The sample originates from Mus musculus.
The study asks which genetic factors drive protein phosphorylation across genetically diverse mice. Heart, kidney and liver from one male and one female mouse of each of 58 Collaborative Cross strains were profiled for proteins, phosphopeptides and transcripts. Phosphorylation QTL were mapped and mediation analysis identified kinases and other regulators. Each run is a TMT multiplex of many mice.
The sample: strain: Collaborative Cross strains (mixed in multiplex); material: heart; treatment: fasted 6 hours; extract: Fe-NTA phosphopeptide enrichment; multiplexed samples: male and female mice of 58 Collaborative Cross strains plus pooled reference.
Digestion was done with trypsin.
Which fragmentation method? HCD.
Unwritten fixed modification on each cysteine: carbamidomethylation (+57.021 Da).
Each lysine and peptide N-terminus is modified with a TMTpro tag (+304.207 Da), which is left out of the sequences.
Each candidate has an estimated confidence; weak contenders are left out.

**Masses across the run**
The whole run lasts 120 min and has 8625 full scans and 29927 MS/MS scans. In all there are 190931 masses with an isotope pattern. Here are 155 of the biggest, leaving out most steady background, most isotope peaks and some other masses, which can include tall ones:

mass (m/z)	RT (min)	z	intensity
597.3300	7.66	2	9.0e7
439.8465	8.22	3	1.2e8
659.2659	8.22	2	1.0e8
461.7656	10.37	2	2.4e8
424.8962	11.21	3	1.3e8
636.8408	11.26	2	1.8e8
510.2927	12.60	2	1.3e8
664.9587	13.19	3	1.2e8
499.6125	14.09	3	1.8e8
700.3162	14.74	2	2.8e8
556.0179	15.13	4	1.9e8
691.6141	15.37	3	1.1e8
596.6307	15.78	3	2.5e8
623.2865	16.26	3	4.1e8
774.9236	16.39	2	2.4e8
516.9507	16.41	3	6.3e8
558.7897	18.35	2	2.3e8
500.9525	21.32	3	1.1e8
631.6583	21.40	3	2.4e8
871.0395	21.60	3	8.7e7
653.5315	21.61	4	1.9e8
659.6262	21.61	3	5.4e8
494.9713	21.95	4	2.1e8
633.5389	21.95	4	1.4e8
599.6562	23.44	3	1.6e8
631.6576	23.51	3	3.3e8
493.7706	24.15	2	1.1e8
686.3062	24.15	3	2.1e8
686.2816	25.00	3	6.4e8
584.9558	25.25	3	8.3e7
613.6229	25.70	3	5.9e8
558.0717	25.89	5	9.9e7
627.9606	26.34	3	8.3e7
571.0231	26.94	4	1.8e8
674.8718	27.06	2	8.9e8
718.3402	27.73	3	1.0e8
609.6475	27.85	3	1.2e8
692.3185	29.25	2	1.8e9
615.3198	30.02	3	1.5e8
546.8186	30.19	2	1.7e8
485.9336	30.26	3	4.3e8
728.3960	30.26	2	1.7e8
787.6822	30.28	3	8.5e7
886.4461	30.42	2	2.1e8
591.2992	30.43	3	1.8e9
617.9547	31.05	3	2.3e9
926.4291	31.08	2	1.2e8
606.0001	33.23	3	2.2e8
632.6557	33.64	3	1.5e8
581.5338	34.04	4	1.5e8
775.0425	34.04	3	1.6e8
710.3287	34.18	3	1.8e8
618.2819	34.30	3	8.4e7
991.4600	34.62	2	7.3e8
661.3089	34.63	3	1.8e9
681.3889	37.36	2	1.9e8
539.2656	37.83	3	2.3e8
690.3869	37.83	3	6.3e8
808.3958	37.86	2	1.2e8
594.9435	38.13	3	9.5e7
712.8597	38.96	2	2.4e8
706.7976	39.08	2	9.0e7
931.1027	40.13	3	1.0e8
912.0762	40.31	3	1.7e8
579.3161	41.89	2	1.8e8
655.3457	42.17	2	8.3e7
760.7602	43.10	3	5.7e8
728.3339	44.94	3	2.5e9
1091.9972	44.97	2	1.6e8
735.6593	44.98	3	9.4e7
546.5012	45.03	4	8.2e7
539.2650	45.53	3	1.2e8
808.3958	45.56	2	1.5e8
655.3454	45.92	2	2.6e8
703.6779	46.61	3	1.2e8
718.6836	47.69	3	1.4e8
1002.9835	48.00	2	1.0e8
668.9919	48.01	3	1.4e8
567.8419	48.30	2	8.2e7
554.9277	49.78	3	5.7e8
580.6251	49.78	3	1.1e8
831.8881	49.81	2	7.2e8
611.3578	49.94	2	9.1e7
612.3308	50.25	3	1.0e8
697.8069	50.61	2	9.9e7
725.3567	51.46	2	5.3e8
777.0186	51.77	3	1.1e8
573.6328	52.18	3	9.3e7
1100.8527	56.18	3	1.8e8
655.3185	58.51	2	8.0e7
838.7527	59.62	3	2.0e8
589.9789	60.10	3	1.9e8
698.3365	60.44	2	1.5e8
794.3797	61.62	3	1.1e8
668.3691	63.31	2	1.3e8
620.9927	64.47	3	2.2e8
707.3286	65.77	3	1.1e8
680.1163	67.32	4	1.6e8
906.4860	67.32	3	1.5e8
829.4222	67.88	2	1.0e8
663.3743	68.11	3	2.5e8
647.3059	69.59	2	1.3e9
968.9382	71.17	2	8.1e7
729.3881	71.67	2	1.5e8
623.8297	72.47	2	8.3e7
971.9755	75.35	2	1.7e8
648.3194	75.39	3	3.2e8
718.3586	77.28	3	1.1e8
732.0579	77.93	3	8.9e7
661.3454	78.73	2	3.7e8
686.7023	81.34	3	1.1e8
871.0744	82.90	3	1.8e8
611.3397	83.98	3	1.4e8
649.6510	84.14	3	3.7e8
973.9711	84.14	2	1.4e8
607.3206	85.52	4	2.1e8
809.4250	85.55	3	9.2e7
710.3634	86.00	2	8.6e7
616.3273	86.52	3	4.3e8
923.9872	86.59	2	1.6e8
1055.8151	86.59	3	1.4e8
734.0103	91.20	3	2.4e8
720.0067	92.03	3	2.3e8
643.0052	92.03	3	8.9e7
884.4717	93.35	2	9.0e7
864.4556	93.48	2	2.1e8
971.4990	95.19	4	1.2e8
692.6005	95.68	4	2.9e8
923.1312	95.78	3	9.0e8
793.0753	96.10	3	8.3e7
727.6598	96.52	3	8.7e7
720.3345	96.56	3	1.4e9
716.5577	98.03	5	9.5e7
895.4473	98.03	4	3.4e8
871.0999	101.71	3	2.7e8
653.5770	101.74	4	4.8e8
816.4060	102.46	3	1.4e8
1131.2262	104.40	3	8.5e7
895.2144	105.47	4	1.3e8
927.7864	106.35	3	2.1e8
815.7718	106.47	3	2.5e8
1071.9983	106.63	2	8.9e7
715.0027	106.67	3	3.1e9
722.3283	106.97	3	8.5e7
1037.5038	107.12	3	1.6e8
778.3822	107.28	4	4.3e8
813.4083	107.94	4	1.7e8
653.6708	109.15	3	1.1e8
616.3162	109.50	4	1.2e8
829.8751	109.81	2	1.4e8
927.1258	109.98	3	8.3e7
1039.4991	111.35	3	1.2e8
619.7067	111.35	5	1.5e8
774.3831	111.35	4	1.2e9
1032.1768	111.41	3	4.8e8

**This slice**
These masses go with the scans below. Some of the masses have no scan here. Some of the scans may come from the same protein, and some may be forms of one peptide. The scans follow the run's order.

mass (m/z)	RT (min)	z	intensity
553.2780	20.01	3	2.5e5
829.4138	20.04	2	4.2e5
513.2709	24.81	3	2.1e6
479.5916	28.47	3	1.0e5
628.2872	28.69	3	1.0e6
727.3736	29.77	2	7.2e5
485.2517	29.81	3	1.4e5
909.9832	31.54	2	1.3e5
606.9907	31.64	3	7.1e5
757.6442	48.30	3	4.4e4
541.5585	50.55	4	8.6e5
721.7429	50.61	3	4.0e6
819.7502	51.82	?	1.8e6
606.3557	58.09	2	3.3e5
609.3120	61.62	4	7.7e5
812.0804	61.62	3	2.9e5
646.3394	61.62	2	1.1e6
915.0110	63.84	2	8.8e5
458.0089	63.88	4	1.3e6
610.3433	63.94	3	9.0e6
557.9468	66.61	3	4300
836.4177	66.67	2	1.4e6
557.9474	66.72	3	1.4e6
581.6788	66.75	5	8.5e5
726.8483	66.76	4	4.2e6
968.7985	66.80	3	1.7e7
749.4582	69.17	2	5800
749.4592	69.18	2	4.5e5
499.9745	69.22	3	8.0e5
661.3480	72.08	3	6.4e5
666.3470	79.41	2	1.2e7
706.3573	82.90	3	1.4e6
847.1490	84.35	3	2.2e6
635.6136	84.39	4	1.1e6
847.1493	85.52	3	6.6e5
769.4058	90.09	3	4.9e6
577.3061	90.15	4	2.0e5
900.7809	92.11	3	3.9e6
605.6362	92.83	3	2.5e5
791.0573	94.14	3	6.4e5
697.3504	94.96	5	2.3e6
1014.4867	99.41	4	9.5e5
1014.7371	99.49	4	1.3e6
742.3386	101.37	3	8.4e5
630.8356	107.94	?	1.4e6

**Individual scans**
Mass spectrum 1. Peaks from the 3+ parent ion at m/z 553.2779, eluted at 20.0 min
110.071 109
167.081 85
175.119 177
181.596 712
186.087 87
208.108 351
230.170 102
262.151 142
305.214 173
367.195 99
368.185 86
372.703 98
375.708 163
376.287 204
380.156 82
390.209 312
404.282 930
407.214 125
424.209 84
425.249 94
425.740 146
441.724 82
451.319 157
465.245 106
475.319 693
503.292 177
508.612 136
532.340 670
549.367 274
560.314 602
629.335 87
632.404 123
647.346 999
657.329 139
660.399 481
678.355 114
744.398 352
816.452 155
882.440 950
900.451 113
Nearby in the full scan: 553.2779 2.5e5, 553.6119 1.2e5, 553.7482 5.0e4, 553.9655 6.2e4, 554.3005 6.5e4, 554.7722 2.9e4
Shortlist:
1. VAGQSS(+79.97)PSGIQSR	95%
Protein: FYN-binding protein 1 (Fyb1, O35601)
Fragment assignments: 647.346 is y6+, 404.282 is b1+, 475.319 is b2+, 532.340 is b3+, 560.314 is y5+, 660.399 is b4+, 744.398 is y7+, 390.209 is y3+, 376.287 is a1+, 175.119 is y1+, 503.292 is y4+, 305.214 is intact tag, 816.452 is b6-H3PO4+, 262.151 is y2+, 407.214 is y8-H3PO4++, 632.404 is a4+, 900.451 is y9-H3PO4+, 372.703 is y7++, 186.087 is int GQ, 629.335 is y6-H2O+

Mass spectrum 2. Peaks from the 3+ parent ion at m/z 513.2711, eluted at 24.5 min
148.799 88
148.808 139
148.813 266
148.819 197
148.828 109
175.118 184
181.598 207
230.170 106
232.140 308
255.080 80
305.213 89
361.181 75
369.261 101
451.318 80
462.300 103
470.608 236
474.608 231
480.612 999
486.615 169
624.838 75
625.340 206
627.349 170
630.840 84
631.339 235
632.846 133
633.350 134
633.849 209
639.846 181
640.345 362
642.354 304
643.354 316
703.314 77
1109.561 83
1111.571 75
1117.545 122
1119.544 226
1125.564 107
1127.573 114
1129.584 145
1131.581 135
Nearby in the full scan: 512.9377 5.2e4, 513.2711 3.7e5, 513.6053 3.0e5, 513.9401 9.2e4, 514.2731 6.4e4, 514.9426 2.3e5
Shortlist:
1. KWSS(+79.97)EGR	55%
2. KWS(+79.97)SEGR	25%
The peaks do not settle the modification site.
Protein: ADP-ribosylhydrolase like 1 (Adprhl1, A0A0N4SVK8), if the peptide is right
Fragment assignments, taking the likeliest candidate: 480.612 is precursor-H3PO4+++, 232.140 is y2+, 175.118 is y1+, 462.300 is b2++, 369.261 is b1++, 305.213 is intact tag, 703.314 is y6-H3PO4+, 361.181 is y3+

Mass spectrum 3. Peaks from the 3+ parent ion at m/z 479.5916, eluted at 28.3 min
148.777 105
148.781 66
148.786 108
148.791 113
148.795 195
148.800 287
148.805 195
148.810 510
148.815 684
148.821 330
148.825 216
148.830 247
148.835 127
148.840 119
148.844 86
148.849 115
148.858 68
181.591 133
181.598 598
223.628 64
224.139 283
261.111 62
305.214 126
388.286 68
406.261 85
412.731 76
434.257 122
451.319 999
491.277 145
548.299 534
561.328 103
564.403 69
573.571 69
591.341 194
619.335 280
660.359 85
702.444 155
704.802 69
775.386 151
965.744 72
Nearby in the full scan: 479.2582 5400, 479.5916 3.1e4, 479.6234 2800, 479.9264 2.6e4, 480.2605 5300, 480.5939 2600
Shortlist:
1. EGGAS(+79.97)SLK	50%
2. EGGASS(+79.97)LK	45%
The peaks do not settle the modification site.
Protein: Interferon regulatory factor 3 (Irf3, P70671)
Fragment assignments, taking the likeliest candidate: 451.319 is y1+, 548.299 is b3+, 619.335 is b4+, 591.341 is a4+, 775.386 is b6-H3PO4+, 491.277 is b2+, 305.214 is intact tag, 434.257 is b1+, 406.261 is a1+, 564.403 is y2+

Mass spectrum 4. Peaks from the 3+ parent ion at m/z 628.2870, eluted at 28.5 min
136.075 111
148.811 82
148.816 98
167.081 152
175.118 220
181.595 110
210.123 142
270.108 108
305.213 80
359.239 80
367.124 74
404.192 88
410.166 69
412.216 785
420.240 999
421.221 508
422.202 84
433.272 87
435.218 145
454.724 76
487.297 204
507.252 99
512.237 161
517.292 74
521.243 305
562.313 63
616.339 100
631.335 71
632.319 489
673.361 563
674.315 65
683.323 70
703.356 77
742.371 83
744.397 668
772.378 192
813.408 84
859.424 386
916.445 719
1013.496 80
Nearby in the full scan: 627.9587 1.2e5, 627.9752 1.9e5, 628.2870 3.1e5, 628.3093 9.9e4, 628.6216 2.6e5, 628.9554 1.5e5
Shortlist:
1. T(+79.97)EYQATHGS(+79.97)RLR	15%
2. T(+79.97)EYQAT(+79.97)HGSRLR	15%
3. T(+79.97)EY(+79.97)QATHGSRLR	10%
4. TEY(+79.97)QATHGS(+79.97)RLR	10%
The peaks do not settle the modification site.
Protein: Band 4.1-like protein 4B (Epb41l4b, Q9JMC8), if the peptide is right
Fragment assignments, taking the likeliest candidate: 175.118 is y1+, 136.075 is immonium Y, 305.213 is intact tag, 517.292 is b2-H3PO4+

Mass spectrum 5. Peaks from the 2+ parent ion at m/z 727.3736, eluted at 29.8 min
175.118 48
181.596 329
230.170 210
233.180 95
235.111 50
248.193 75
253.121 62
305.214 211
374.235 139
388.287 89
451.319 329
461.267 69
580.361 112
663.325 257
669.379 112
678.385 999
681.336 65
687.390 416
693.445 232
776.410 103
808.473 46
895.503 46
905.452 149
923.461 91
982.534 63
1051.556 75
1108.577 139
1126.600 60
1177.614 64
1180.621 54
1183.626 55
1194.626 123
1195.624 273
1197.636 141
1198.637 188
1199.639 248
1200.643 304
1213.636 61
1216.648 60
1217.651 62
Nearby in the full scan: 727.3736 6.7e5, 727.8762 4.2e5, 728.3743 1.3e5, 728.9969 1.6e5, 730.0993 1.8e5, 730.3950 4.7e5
Shortlist:
1. S(+79.97)SSDLEK	98%
Protein: Inactive tyrosine-protein kinase PRAG1 (Prag1, Q571I4)
Fragment assignments: 678.385 is precursor-H3PO4++, 451.319 is y1+, 663.325 is b4-H3PO4+, 693.445 is y3+, 305.214 is intact tag, 905.452 is b6-H3PO4+, 580.361 is y2+, 776.410 is b5-H3PO4+, 461.267 is b2-H3PO4+, 982.534 is y6+, 808.473 is y4+, 895.503 is y5+

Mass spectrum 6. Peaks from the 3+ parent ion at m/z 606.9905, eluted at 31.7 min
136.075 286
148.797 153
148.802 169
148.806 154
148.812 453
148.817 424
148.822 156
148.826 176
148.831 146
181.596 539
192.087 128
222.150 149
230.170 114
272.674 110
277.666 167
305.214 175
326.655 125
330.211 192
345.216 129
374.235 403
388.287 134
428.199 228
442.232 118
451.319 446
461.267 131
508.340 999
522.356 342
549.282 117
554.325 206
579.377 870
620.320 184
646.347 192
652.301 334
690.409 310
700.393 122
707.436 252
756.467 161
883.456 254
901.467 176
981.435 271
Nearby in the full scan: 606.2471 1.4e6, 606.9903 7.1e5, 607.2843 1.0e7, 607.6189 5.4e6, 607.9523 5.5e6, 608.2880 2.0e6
Shortlist:
1. S(+79.97)PTQGGSLQAGK	99%
Protein: ADP-ribosylhydrolase like 1 (Adprhl1, A0A0N4SVK8)
Fragment assignments: 508.340 is y2+, 579.377 is y3+, 451.319 is y1+, 652.301 is b3-H2O+, 690.409 is y4-NH3+, 981.435 is b7-H2O+, 707.436 is y4+, 901.467 is b7-H3PO4+, 305.214 is intact tag, 700.393 is b4-H3PO4+

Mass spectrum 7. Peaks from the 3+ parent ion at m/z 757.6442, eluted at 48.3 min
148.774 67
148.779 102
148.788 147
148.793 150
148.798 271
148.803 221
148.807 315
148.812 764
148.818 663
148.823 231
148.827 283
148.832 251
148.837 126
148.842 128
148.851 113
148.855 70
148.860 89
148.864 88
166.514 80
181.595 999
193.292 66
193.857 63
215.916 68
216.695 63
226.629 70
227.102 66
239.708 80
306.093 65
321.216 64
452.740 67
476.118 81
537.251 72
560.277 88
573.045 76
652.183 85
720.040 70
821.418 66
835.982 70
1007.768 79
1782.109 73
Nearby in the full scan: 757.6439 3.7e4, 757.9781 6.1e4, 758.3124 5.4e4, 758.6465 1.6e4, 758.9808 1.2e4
Shortlist: no peptide assigned

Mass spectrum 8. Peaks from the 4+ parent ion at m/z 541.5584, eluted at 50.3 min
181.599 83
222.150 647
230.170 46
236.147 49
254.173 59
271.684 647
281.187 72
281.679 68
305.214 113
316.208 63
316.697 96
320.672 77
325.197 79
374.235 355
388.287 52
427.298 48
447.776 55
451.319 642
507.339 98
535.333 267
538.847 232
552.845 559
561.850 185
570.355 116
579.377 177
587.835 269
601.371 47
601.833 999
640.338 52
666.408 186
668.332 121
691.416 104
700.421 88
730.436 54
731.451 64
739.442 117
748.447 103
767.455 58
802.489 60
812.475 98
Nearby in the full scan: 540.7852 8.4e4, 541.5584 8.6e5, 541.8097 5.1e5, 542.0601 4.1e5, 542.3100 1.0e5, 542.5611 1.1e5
Shortlist:
1. S(+79.97)PVPARPLPPTSQK	99%
Protein: Protein LSM14 homolog A (Lsm14a, Q8K2F8)
Fragment assignments: 601.833 is b8++, 451.319 is y1+, 552.845 is b8-H3PO4++, 535.333 is int PARPL, 666.408 is y3+, 579.377 is y2+, 668.332 is b3+, 739.442 is y11-H2O++, 570.355 is b3-H3PO4+, 305.214 is intact tag, 748.447 is y11++, 700.421 is b11-H3PO4++, 325.197 is y3-NH3++, 281.679 is y2-NH3++, 767.455 is y4+, 447.776 is b6-H3PO4++, 640.338 is a3+, 601.371 is b9-H3PO4++

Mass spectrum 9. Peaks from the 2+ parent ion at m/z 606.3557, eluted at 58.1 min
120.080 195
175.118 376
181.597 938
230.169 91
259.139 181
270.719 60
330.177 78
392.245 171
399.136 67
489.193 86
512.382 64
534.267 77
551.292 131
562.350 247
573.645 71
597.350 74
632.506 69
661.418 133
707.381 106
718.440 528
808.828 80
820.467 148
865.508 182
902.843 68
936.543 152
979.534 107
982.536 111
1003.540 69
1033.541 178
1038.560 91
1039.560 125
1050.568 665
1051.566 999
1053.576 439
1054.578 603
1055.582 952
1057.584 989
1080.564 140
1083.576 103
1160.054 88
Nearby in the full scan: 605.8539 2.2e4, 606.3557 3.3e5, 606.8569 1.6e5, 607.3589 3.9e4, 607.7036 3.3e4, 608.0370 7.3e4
Shortlist:
1. SLGVGFATR	99%
Protein: Fatty acid-binding protein, heart (Fabp3, P11404)
Fragment assignments: 718.440 is b5+, 175.118 is y1+, 562.350 is b3+, 120.080 is immonium F, 865.508 is b6+, 259.139 is y2-NH3+, 392.245 is b1+, 936.543 is b7+, 820.467 is y8+, 661.418 is b4+, 551.292 is y5+, 707.381 is y7+, 330.177 is y3-NH3+, 534.267 is y5-NH3+, 597.350 is precursor-H2O++

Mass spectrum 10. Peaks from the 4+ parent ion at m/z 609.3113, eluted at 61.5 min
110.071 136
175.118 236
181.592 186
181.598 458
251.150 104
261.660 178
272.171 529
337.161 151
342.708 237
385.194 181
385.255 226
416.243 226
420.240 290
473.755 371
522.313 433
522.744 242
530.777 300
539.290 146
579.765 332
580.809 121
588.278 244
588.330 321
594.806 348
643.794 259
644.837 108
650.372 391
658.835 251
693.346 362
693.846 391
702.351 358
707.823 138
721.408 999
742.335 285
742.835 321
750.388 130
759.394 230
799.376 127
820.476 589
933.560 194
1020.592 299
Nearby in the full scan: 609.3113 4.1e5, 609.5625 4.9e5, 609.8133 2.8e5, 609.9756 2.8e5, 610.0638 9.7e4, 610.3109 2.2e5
Shortlist:
1. RGPS(+79.97)FDNQQSLVAQHLPR	99%
Protein: ADP-ribosylhydrolase like 1 (Adprhl1, A0A0N4SVK8)
Fragment assignments: 721.408 is y6+, 820.476 is y7+, 272.171 is y2+, 522.313 is y4+, 650.372 is y5+, 473.755 is b6-H3PO4++, 702.351 is b10-H3PO4++, 594.806 is b8-H3PO4++, 579.765 is b7++, 742.835 is b10-H2O++ isotope, 530.777 is b7-H3PO4++, 1020.592 is y9+, 742.335 is b10-H2O++, 643.794 is b8++, 658.835 is b9-H3PO4++, 522.744 is b6++, 342.708 is b4-H3PO4++, 175.118 is y1+, 385.255 is y3+, 416.243 is b5-H3PO4++, 933.560 is y8+, 261.660 is y4++, 337.161 is int AQH, 707.823 is b9++, 110.071 is immonium H, 251.150 is int HL

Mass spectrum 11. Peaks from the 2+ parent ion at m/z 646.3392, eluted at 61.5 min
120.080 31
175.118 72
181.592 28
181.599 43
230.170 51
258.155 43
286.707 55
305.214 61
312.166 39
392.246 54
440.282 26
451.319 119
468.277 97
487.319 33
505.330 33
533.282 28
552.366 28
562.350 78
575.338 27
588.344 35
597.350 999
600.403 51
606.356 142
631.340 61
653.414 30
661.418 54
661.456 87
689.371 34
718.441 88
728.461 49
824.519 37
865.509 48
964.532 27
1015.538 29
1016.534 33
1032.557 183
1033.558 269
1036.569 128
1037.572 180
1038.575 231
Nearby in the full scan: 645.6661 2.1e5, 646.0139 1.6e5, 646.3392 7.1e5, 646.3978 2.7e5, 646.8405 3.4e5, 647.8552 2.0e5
Relative to scan 9, this peptide measures about 79.97 Da heavier. The peaks in common include that scan's b1+, b3+, b4+, b5+, b6+ and y1+.
Shortlist:
1. SLGVGFAT(+79.97)R	99%
Protein: Fatty acid-binding protein, heart (Fabp3, P11404)
Fragment assignments: 597.350 is precursor-H3PO4++, 718.441 is b5+, 562.350 is b3+, 175.118 is y1+, 305.214 is intact tag, 392.246 is b1+, 661.418 is b4+, 865.509 is b6+, 258.155 is y2-H3PO4+, 689.371 is y7-H3PO4+, 505.330 is b2+, 487.319 is b2-H2O+, 120.080 is immonium F, 533.282 is y5-H3PO4+

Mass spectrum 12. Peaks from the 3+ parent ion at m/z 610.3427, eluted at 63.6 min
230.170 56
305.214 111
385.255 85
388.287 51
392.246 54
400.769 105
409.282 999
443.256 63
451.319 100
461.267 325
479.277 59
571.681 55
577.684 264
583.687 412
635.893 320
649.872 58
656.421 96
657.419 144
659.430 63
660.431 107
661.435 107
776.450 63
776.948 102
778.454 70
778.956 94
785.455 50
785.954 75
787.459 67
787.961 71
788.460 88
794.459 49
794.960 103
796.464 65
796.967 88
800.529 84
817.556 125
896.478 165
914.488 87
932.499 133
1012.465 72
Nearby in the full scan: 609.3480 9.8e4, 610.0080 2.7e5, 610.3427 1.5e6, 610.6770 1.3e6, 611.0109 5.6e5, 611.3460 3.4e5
Shortlist:
1. SS(+79.97)PQLDPLRK	90%
Protein: Protein LSM14 homolog A (Lsm14a, Q8K2F8)
Fragment assignments: 409.282 is y4++, 461.267 is b2-H3PO4+, 635.893 is y8++, 577.684 is precursor-H3PO4+++, 817.556 is y4+, 305.214 is intact tag, 400.769 is y4-NH3++, 451.319 is y1+, 914.488 is b6-H3PO4+, 800.529 is y4-NH3+, 1012.465 is b6+, 392.246 is b1+

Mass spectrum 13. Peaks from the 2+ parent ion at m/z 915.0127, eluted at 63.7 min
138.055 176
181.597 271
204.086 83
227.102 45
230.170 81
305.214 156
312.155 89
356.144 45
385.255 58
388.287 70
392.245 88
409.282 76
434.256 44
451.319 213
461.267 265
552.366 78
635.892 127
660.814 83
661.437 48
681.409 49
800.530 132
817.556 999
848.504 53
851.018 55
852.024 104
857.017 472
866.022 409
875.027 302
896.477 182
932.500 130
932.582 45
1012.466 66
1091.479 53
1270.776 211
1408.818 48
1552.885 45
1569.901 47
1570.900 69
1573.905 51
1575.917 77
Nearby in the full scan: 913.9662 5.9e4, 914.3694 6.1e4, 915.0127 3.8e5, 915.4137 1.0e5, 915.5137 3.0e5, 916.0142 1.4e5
The same neutral mass as scan 12, at another charge and at about the same time. The peaks in common include scan 12's b1+, b6+, y1+, y4+ and y8++.
Shortlist:
1. SS(+79.97)PQLDPLRK	99%
Protein: Protein LSM14 homolog A (Lsm14a, Q8K2F8)
Fragment assignments: 817.556 is y4+, 866.022 is precursor-H3PO4++, 461.267 is b2-H3PO4+, 451.319 is y1+, 1270.776 is y8+, 305.214 is intact tag, 800.530 is y4-NH3+, 635.892 is y8++, 392.245 is b1+, 1012.466 is b6+, 932.582 is y5+

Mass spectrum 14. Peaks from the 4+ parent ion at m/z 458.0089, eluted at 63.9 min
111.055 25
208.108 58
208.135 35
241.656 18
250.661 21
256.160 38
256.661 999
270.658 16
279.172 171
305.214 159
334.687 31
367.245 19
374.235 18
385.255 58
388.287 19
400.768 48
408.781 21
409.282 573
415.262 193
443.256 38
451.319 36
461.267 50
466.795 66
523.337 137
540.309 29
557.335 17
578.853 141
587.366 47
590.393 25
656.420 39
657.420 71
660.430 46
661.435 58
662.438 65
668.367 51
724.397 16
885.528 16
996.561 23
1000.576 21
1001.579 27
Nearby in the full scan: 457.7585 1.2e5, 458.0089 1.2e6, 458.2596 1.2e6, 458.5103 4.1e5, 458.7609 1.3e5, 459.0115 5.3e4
Shortlist:
1. SS(+79.97)PQLDPLRK	60%
2. S(+79.97)SPQLDPLRK	35%
The peaks do not settle the modification site.
Protein: Protein LSM14 homolog A (Lsm14a, Q8K2F8)
Fragment assignments, taking the likeliest candidate: 409.282 is y4++, 305.214 is intact tag, 578.853 is y7-NH3++, 523.337 is y6++, 466.795 is y5++, 461.267 is b2-H3PO4+, 400.768 is y4-NH3++, 587.366 is y7++, 451.319 is y1+, 590.393 is y2-NH3+, 367.245 is int PLR

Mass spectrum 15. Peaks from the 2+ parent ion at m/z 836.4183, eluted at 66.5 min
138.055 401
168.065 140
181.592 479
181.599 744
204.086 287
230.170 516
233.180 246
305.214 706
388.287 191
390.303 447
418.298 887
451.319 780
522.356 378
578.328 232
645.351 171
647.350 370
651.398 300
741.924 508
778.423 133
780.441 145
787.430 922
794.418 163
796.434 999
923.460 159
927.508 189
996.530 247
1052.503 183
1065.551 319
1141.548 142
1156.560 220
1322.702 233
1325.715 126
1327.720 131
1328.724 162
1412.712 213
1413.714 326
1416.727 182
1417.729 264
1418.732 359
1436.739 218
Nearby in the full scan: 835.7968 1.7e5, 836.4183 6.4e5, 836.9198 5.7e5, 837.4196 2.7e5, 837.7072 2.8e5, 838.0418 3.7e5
Shortlist:
1. ICS(+79.97)FEEAK	99%
Protein: Serine/threonine-protein phosphatase 2B catalytic subunit beta isoform (Ppp3cb, P48453)
Fragment assignments: 787.430 is precursor-H3PO4++, 418.298 is b1+, 451.319 is y1+, 305.214 is intact tag, 390.303 is a1+, 522.356 is y2+, 647.350 is b3-H3PO4+, 651.398 is y3+, 996.530 is y6-H3PO4+, 578.328 is b2+, 1156.560 is y7-H3PO4+, 927.508 is y5+, 1052.503 is b6-H3PO4+, 794.418 is b4-H3PO4+, 923.460 is b5-H3PO4+, 780.441 is y4+

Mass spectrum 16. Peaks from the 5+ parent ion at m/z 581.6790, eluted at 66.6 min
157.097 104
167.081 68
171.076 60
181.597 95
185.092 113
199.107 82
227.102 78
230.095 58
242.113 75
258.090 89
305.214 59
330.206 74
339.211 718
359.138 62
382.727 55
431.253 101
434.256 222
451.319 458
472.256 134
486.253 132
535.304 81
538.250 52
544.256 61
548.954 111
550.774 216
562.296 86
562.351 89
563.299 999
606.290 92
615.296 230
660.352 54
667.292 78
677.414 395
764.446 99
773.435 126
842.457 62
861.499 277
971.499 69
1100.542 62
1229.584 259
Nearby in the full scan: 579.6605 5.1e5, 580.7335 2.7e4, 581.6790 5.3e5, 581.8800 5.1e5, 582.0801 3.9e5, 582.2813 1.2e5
Shortlist:
1. EEPLS(+79.97)EEEPCTSTAVPSPEK	99%
Protein: Nucleolar protein 58 (Nop58, Q6DFW4)
Fragment assignments: 563.299 is b2+, 339.211 is y3++, 451.319 is y1+, 677.414 is y3+, 861.499 is y5+, 1229.584 is b8-H3PO4+, 434.256 is b1+, 773.435 is b4+, 185.092 is int PS, 157.097 is int PS-CO, 431.253 is y5++, 764.446 is y4+, 258.090 is int PC, 562.351 is y2-H2O+, 199.107 is int EP-CO, 535.304 is a2+, 227.102 is int EP, 330.206 is y3-H2O++, 971.499 is b6-H3PO4+, 167.081 is int PS-H2O, 1100.542 is b7-H3PO4+, 359.138 is int PCT, 842.457 is b5-H3PO4+, 305.214 is intact tag, 230.095 is int PC-CO, 382.727 is y4++, 660.352 is b3+

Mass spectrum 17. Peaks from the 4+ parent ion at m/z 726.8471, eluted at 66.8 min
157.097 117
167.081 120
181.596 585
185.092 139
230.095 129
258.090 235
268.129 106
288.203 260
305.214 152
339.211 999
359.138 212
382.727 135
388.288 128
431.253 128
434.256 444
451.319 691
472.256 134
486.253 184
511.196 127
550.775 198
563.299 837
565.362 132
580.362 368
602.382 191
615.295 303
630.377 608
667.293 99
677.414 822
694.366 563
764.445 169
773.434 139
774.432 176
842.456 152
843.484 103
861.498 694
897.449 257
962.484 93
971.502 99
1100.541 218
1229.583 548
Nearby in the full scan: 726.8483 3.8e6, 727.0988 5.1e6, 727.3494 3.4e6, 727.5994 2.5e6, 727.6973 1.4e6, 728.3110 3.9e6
Same neutral mass as scan 16, in a different charge state and at about the same time. The peaks in common include scan 16's b4+, y1+, y3+, y3++, y4+, y4++, y5+ and y5++.
Shortlist:
1. EEPLS(+79.97)EEEPCTSTAVPSPEK	99%
Protein: Nucleolar protein 58 (Nop58, Q6DFW4)
Fragment assignments: 339.211 is y3++, 563.299 is b2+, 677.414 is y3+, 861.498 is y5+, 451.319 is y1+, 1229.583 is b8-H3PO4+, 434.256 is b1+, 580.362 is y2+, 258.090 is int PC, 1100.541 is b7-H3PO4+, 359.138 is int PCT, 764.445 is y4+, 305.214 is intact tag, 842.456 is b5-H3PO4+, 185.092 is int PS, 773.434 is b4+, 382.727 is y4++, 230.095 is int PC-CO, 431.253 is y5++, 167.081 is int PS-H2O, 157.097 is int PS-CO, 843.484 is y5-H2O+, 971.502 is b6-H3PO4+

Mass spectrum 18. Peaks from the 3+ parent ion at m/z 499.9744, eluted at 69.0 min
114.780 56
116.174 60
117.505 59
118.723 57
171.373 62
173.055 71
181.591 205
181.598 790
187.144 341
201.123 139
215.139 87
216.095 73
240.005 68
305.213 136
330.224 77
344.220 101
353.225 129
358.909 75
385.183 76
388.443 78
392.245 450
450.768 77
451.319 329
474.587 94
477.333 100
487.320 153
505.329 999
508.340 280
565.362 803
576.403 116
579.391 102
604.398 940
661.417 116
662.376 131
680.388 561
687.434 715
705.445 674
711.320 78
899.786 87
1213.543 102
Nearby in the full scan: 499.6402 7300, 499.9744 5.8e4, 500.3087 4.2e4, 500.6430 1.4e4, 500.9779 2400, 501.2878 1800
Shortlist:
1. SLVTLDGGK	99%
Protein: Fatty acid-binding protein, heart (Fabp3, P11404)
Fragment assignments: 505.329 is b2+, 604.398 is b3+, 565.362 is y3+, 687.434 is b4-H2O+, 705.445 is b4+, 680.388 is y4+, 392.245 is b1+, 187.144 is int TL-CO, 451.319 is y1+, 508.340 is y2+, 487.320 is b2-H2O+, 201.123 is int VT, 305.213 is intact tag, 662.376 is y4-H2O+, 576.403 is a3+, 477.333 is a2+, 215.139 is int TL, 173.055 is int DG

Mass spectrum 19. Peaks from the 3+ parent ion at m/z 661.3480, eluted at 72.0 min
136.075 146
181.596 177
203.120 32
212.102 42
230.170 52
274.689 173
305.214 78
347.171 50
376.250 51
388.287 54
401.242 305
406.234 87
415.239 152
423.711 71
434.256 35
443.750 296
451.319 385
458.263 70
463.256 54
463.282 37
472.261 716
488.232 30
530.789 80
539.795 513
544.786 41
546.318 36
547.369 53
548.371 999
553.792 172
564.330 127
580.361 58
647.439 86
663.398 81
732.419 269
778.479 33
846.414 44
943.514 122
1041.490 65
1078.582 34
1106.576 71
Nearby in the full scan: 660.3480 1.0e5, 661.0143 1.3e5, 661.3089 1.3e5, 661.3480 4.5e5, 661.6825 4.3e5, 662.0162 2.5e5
Shortlist:
1. ASTVS(+79.97)PGGYMVPK	99%
Protein: Transcription factor Gibbin (Ahdc1, Q6PAL7)
Fragment assignments: 548.371 is y2+, 451.319 is y1+, 732.419 is b5-H3PO4+, 274.689 is y2++, 136.075 is immonium Y, 564.330 is b3+, 943.514 is b8-H3PO4+, 647.439 is y3+, 663.398 is b4+, 305.214 is intact tag, 1106.576 is b9-H3PO4+, 1041.490 is b8+, 376.250 is b1+, 212.102 is int PGG, 463.282 is b2+, 546.318 is b3-H2O+, 778.479 is y4+

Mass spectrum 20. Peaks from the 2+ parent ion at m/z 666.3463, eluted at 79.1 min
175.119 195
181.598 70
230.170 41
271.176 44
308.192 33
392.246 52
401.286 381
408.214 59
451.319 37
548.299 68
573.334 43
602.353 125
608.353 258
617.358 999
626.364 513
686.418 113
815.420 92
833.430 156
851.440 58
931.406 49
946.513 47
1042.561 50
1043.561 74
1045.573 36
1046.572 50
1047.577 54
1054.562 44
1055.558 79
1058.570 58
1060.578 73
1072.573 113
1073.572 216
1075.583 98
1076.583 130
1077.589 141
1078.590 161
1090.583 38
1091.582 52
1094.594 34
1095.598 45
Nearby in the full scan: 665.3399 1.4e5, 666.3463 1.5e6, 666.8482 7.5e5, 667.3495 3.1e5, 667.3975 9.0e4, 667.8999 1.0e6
Shortlist:
1. SSS(+79.97)LGDLLR	55%
2. SS(+79.97)SLGDLLR	40%
The peaks do not settle the modification site.
Protein: Pleckstrin homology domain-containing family O member 2 (Plekho2, Q8K124)
Fragment assignments, taking the likeliest candidate: 617.358 is precursor-H3PO4++, 401.286 is y3+, 175.119 is y1+, 833.430 is b6-H3PO4+, 686.418 is y6+, 548.299 is b3-H3PO4+, 392.246 is b1+, 931.406 is b6+, 946.513 is b7-H3PO4+, 271.176 is y2-NH3+, 573.334 is y5+

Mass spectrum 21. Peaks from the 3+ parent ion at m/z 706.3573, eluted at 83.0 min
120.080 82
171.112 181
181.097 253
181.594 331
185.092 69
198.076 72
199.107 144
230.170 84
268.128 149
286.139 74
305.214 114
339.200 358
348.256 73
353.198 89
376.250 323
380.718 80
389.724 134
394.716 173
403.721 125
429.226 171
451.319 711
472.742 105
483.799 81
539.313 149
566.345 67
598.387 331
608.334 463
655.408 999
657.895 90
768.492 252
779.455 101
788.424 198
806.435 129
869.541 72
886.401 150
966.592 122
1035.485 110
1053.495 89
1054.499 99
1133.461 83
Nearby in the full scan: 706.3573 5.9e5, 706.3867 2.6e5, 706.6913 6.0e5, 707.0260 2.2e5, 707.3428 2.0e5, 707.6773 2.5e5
Shortlist:
1. AYS(+79.97)PTCSPTLGFK	99%
Protein: Transcription factor Gibbin (Ahdc1, Q6PAL7)
Fragment assignments: 655.408 is y3+, 451.319 is y1+, 608.334 is b3-H3PO4+, 598.387 is y2+, 376.250 is b1+, 181.097 is int PT-H2O, 768.492 is y4+, 171.112 is int LG, 886.401 is b5-H2O+, 539.313 is b2+, 268.128 is int SPT-H2O, 199.107 is int PT, 806.435 is b5-H3PO4+, 966.592 is y6+, 305.214 is intact tag, 1054.499 is b7-H3PO4+ isotope, 1053.495 is b7-H3PO4+, 1133.461 is b7-H2O+, 120.080 is immonium F, 483.799 is y6++, 286.139 is int SPT, 348.256 is a1+, 869.541 is y5+, 185.092 is int SP

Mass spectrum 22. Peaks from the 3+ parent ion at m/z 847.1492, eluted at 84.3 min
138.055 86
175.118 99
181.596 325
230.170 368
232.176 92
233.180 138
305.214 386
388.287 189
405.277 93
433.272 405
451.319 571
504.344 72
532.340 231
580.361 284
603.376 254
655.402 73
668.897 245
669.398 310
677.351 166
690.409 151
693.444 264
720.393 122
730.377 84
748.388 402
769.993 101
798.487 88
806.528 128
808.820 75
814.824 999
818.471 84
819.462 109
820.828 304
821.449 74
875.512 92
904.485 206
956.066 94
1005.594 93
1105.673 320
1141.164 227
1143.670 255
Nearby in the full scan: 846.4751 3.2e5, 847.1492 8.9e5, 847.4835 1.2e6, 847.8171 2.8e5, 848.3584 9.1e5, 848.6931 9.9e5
Shortlist:
1. QVASMT(+79.97)KPTTIIEK	98%
Protein: Fatty acid-binding protein, heart (Fabp3, P11404)
Fragment assignments: 451.319 is y1+, 433.272 is b1+, 305.214 is intact tag, 1105.673 is y7+, 669.398 is b7-H3PO4++ isotope, 580.361 is y2+, 693.444 is y3+, 603.376 is b3+, 668.897 is b7-H3PO4++, 532.340 is b2+, 904.485 is b6-H3PO4+, 690.409 is b4+, 806.528 is y4+, 405.277 is a1+, 818.471 is b10-H3PO4++, 821.449 is b5+, 504.344 is a2+

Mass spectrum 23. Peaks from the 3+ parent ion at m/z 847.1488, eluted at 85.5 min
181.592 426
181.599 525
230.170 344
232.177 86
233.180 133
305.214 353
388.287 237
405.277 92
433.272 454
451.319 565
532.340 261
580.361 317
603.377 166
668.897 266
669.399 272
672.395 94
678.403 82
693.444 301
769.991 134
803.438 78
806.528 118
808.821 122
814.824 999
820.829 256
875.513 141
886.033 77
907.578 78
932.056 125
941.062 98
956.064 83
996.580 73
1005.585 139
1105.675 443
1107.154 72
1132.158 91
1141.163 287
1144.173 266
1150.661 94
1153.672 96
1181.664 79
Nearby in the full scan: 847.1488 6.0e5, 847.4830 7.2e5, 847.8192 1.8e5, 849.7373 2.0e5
The same precursor as scan 22. A modification may sit on another residue here, which would move the fragments between the two sites. The peaks in common include that scan's b1+, b2+, b3+, y1+, y2+, y3+, y4+ and y7+.
Shortlist:
1. QVAS(+79.97)MTKPTTIIEK	90%
2. QVASMT(+79.97)KPTTIIEK	5%
The peaks do not settle the modification site.
Protein: Fatty acid-binding protein, heart (Fabp3, P11404)
Fragment assignments, taking the likeliest candidate: 451.319 is y1+, 433.272 is b1+, 1105.675 is y7+, 305.214 is intact tag, 580.361 is y2+, 693.444 is y3+, 669.399 is b7-H3PO4++ isotope, 668.897 is b7-H3PO4++, 532.340 is b2+, 603.377 is b3+, 806.528 is y4+, 672.395 is b4-H3PO4+, 405.277 is a1+, 803.438 is b5-H3PO4+, 907.578 is y5+

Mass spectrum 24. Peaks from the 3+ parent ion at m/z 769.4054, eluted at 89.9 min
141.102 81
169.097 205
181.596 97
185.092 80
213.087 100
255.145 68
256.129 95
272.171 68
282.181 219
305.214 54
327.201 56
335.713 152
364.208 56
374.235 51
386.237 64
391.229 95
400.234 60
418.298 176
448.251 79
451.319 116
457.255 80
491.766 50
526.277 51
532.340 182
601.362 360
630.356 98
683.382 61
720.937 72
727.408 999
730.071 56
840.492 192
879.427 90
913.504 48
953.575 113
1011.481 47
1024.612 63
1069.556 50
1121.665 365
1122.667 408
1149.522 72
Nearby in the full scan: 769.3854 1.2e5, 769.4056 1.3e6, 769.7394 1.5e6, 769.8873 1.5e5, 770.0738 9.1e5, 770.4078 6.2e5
Shortlist:
1. LNS(+79.97)PTNSSPALLPSAVTPR	99%
Protein: Regulator of cell cycle RGCC (Rgcc, Q9DBX1)
Fragment assignments: 727.408 is y7+, 1122.667 is y11+ isotope, 1121.665 is y11+, 601.362 is b3-H3PO4+, 282.181 is int PAL, 169.097 is int PA, 840.492 is y8+, 532.340 is b2+, 418.298 is b1+, 953.575 is y9+, 630.356 is y6+, 256.129 is int SPA, 879.427 is b5-H2O+, 141.102 is int PA-CO, 185.092 is int SP, 255.145 is y2-NH3+, 272.171 is y2+, 1024.612 is y10+, 364.208 is y7++, 305.214 is intact tag, 913.504 is b6-H3PO4+, 1011.481 is b6+

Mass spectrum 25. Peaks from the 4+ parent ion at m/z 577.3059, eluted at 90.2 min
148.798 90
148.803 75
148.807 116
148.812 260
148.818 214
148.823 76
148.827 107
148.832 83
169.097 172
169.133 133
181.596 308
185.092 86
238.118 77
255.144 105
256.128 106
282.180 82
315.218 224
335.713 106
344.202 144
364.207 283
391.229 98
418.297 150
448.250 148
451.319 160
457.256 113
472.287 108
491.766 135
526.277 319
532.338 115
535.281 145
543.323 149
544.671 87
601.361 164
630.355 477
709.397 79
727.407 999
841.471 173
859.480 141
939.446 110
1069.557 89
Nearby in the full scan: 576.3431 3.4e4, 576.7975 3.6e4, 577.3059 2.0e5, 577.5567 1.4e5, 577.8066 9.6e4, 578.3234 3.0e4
Same neutral mass as scan 24, in a different charge state and at about the same time. Recurring here: that scan's b1+, b2+, y6+, y7+ and y7++.
Shortlist:
1. LNS(+79.97)PTNSSPALLPSAVTPR	85%
Protein: Regulator of cell cycle RGCC (Rgcc, Q9DBX1)
Fragment assignments: 727.407 is y7+, 630.355 is y6+, 364.207 is y7++, 601.361 is b3-H3PO4+, 418.297 is b1+, 543.323 is y5+, 532.338 is b2+, 472.287 is y4+, 256.128 is int SPA, 255.144 is y2-NH3+, 282.180 is int PAL, 709.397 is y7-H2O+, 238.118 is int SPA-H2O

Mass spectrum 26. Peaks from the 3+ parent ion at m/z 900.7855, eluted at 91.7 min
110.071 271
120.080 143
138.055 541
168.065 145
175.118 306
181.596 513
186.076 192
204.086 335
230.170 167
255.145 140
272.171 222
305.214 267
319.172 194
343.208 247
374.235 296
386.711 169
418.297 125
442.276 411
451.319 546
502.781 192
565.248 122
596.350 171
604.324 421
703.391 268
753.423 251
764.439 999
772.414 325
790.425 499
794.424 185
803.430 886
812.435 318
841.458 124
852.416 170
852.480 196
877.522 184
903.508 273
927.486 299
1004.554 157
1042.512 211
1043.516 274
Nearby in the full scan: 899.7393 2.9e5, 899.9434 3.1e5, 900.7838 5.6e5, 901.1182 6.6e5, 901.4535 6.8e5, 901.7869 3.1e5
Shortlist:
1. PSDVSLTS(+79.97)SVTSLDSSPVDVAPR	90%
Fragment assignments: 790.425 is b5+, 604.324 is b3+, 442.276 is y4+, 772.414 is b5-H2O+, 175.118 is y1+, 927.486 is y9+, 1043.516 is y10+ isotope, 903.508 is b6+, 703.391 is b4+, 305.214 is intact tag, 753.423 is y7+, 343.208 is y3+, 272.171 is y2+, 1042.512 is y10+, 1004.554 is b7+, 255.145 is y2-NH3+

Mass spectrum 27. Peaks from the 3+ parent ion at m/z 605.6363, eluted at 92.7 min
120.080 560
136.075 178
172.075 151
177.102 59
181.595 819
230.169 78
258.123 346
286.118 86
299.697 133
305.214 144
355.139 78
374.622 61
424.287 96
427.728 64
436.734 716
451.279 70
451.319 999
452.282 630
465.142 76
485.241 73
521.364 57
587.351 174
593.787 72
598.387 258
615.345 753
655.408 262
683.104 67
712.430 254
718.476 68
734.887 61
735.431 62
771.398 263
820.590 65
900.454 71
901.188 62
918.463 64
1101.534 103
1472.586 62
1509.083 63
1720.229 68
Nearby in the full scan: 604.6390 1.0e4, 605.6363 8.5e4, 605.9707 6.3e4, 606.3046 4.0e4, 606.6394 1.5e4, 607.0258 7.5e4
Shortlist:
1. FYSS(+79.97)FSGGFK	60%
2. FYS(+79.97)SFSGGFK	25%
3. FYSSFS(+79.97)GGFK	10%
The peaks do not settle the modification site.
Protein: von Willebrand factor A domain-containing protein 5A (Vwa5a, Q99KC8)
Fragment assignments, taking the likeliest candidate: 451.319 is y1+, 615.345 is b2+, 452.282 is b1+, 120.080 is immonium F, 771.398 is b4-H3PO4+, 655.408 is y3+, 598.387 is y2+, 712.430 is y4+, 136.075 is immonium Y, 587.351 is a2+, 305.214 is intact tag, 299.697 is y2++, 424.287 is a1+, 918.463 is b5-H3PO4+

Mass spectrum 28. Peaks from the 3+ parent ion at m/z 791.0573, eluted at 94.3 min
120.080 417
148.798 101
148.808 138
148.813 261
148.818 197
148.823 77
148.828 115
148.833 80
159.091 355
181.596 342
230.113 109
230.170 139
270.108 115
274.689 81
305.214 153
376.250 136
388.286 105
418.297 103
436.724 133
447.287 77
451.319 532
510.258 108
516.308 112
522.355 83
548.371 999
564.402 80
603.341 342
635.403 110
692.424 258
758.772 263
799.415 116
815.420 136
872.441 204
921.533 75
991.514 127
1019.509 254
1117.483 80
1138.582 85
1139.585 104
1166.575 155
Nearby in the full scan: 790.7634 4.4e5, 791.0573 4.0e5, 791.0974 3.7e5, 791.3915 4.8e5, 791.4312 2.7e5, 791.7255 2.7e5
Shortlist:
1. AASS(+79.97)PDGFFWTQGSPK	55%
2. AAS(+79.97)SPDGFFWTQGSPK	45%
The peaks do not settle the modification site.
Protein: Inactive tyrosine-protein kinase PRAG1 (Prag1, Q571I4)
Fragment assignments, taking the likeliest candidate: 548.371 is y2+, 451.319 is y1+, 120.080 is immonium F, 159.091 is immonium W, 603.341 is b4-H3PO4+, 692.424 is y4+, 1019.509 is b8-H3PO4+, 872.441 is b7-H3PO4+, 1166.575 is b9-H3PO4+, 305.214 is intact tag, 376.250 is b1+, 815.420 is b6-H3PO4+, 270.108 is int PDG, 516.308 is b3-H2O+, 635.403 is y3+, 230.113 is int TQ, 274.689 is y2++, 1117.483 is b8+, 447.287 is b2+, 921.533 is y6+

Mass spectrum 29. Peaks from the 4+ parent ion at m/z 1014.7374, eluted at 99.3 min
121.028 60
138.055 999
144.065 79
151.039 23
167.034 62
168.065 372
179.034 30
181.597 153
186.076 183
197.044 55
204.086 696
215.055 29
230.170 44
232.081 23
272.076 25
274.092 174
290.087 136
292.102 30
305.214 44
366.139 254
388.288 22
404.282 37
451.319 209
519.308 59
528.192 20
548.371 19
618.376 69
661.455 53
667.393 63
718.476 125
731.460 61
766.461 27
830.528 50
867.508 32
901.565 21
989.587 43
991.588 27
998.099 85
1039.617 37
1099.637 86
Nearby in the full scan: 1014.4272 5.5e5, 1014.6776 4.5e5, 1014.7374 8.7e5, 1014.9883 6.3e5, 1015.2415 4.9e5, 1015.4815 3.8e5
Shortlist:
1. VDVIVAN(+2058.71)LTVTDK picked at isotope +2	90%
Protein: Cadherin-2 (Cdh2, P15116)
Fragment assignments: 138.055 is HexNAc fragment oxonium, 204.086 is HexNAc oxonium, 168.065 is HexNAc-2H2O oxonium, 366.139 is HexHexNAc oxonium, 451.319 is y1+, 186.076 is HexNAc-H2O oxonium, 274.092 is NeuAc-H2O oxonium, 290.087 is NeuGc-H2O oxonium, 1099.637 is Y1++, 998.099 is Y0++, 144.065 is HexNAc fragment oxonium, 618.376 is b3+, 667.393 is y3+, 731.460 is b4+, 519.308 is b2+, 830.528 is b5+, 305.214 is intact tag, 404.282 is b1+, 867.508 is y5+, 292.102 is NeuAc oxonium, 766.461 is y4+, 901.565 is b6+, 528.192 is Hex2HexNAc oxonium

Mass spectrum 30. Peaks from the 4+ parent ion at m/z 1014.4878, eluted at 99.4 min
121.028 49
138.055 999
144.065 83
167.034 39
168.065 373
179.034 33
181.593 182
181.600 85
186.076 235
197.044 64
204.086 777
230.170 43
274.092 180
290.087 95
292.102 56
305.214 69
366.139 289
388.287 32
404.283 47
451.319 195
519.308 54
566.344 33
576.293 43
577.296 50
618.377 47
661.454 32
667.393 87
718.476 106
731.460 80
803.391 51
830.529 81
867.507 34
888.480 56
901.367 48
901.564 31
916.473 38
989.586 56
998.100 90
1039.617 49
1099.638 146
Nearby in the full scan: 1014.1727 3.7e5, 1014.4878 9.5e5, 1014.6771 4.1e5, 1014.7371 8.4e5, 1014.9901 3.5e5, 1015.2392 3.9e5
Shortlist:
1. VDVIVAN(+2058.71)LTVTDK picked at isotope +1	90%
Protein: Cadherin-2 (Cdh2, P15116)
Fragment assignments: 138.055 is HexNAc fragment oxonium, 204.086 is HexNAc oxonium, 168.065 is HexNAc-2H2O oxonium, 366.139 is HexHexNAc oxonium, 186.076 is HexNAc-H2O oxonium, 451.319 is y1+, 274.092 is NeuAc-H2O oxonium, 1099.638 is Y1++, 290.087 is NeuGc-H2O oxonium, 998.100 is Y0++, 667.393 is y3+, 144.065 is HexNAc fragment oxonium, 830.529 is b5+, 731.460 is b4+, 305.214 is intact tag, 292.102 is NeuAc oxonium, 519.308 is b2+, 404.283 is b1+, 618.377 is b3+, 867.507 is y5+, 566.344 is y2+, 901.564 is b6+

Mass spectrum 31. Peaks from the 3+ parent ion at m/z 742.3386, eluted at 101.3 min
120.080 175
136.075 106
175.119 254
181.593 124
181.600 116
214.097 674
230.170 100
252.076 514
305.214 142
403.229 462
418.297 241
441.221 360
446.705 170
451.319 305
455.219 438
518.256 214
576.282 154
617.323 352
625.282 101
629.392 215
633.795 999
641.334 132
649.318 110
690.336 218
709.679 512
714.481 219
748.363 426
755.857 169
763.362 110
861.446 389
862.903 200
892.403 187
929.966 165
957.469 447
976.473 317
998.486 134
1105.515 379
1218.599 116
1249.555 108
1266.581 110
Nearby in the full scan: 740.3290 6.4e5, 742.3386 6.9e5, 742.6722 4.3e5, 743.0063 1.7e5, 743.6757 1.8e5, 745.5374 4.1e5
Shortlist: no confident match

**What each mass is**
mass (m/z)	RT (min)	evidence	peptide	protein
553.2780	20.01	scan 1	VAGQSS(+79.97)PSGIQSR	Fyb1
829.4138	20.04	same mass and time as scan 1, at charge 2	VAGQSS(+79.97)PSGIQSR	Fyb1
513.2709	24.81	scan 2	KWSS(+79.97)EGR (uncertain)	Adprhl1, if the peptide is right
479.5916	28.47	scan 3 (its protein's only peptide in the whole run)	EGGAS(+79.97)SLK (site uncertain)	Irf3 (rests on one peptide)
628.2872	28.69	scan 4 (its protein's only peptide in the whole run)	T(+79.97)EYQATHGS(+79.97)RLR (only a guess)	Epb41l4b, if the peptide is right (rests on one peptide)
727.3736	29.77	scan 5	S(+79.97)SSDLEK	Prag1
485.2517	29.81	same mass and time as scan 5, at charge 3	S(+79.97)SSDLEK	Prag1
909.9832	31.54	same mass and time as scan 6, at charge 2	S(+79.97)PTQGGSLQAGK	Adprhl1
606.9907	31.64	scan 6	S(+79.97)PTQGGSLQAGK	Adprhl1
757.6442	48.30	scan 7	unassigned	-
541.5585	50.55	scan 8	S(+79.97)PVPARPLPPTSQK	Lsm14a
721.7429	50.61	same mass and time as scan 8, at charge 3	S(+79.97)PVPARPLPPTSQK	Lsm14a
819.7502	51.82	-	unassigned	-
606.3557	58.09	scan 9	SLGVGFATR	Fabp3
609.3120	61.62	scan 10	RGPS(+79.97)FDNQQSLVAQHLPR	Adprhl1
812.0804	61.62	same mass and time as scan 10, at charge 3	RGPS(+79.97)FDNQQSLVAQHLPR	Adprhl1
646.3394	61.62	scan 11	SLGVGFAT(+79.97)R	Fabp3
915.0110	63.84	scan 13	SS(+79.97)PQLDPLRK	Lsm14a
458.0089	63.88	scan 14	SS(+79.97)PQLDPLRK (site uncertain)	Lsm14a
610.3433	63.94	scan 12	SS(+79.97)PQLDPLRK	Lsm14a
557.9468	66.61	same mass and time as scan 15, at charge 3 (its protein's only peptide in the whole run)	ICS(+79.97)FEEAK	Ppp3cb (rests on one peptide)
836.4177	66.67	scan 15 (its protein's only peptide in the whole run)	ICS(+79.97)FEEAK	Ppp3cb (rests on one peptide)
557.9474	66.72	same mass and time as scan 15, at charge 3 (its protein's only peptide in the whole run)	ICS(+79.97)FEEAK	Ppp3cb (rests on one peptide)
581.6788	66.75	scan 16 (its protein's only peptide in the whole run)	EEPLS(+79.97)EEEPCTSTAVPSPEK	Nop58 (rests on one peptide)
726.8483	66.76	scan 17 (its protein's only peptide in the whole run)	EEPLS(+79.97)EEEPCTSTAVPSPEK	Nop58 (rests on one peptide)
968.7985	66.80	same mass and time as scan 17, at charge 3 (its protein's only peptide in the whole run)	EEPLS(+79.97)EEEPCTSTAVPSPEK	Nop58 (rests on one peptide)
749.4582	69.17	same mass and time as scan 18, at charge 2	SLVTLDGGK	Fabp3
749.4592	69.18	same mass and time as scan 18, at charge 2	SLVTLDGGK	Fabp3
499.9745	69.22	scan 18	SLVTLDGGK	Fabp3
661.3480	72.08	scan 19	ASTVS(+79.97)PGGYMVPK	Ahdc1
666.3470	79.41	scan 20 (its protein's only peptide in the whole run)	SSS(+79.97)LGDLLR (site uncertain)	Plekho2 (rests on one peptide)
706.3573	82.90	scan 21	AYS(+79.97)PTCSPTLGFK	Ahdc1
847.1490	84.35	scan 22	QVASMT(+79.97)KPTTIIEK	Fabp3
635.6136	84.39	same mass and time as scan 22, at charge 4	QVASMT(+79.97)KPTTIIEK	Fabp3
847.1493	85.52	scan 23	QVAS(+79.97)MTKPTTIIEK (site uncertain)	Fabp3
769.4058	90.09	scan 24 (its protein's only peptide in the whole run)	LNS(+79.97)PTNSSPALLPSAVTPR	Rgcc (rests on one peptide)
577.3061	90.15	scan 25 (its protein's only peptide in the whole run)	LNS(+79.97)PTNSSPALLPSAVTPR	Rgcc (rests on one peptide)
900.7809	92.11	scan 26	PSDVSLTS(+79.97)SVTSLDSSPVDVAPR	-
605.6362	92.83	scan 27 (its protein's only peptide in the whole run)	FYSS(+79.97)FSGGFK (site uncertain)	Vwa5a (rests on one peptide)
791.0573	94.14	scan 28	AASS(+79.97)PDGFFWTQGSPK (site uncertain)	Prag1
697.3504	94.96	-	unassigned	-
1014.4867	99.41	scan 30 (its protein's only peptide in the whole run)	VDVIVAN(+2058.71)LTVTDK picked at isotope +1	Cdh2 (rests on one peptide)
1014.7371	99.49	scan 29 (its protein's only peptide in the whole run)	VDVIVAN(+2058.71)LTVTDK picked at isotope +2	Cdh2 (rests on one peptide)
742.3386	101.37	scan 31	unassigned	-
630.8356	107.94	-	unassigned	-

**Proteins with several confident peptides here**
- Scans 5 and 28: 2 peptides of Inactive tyrosine-protein kinase PRAG1 (Prag1, Q571I4). These scans cover residues 704-710 and 800-815 of its 1373 residues.
- Scans 6 and 10: 2 peptides of ADP-ribosylhydrolase like 1 (Adprhl1, A0A0N4SVK8). These scans cover residues 1518-1529 and 1584-1601 of its 1697 residues. Scan 2 may belong here too.
- Scans 8, 12, 13 and 14: 2 peptides of Protein LSM14 homolog A (Lsm14a, Q8K2F8). These scans cover residues 182-191 and 216-229 of its 462 residues.
- Scans 9, 11, 18, 22 and 23: 3 peptides of Fatty acid-binding protein, heart (Fabp3, P11404). These scans cover residues 23-45 and 83-91 of its 133 residues.
- Scans 19 and 21: 2 peptides of Transcription factor Gibbin (Ahdc1, Q6PAL7). These scans cover residues 1056-1068 and 1390-1402 of its 1594 residues.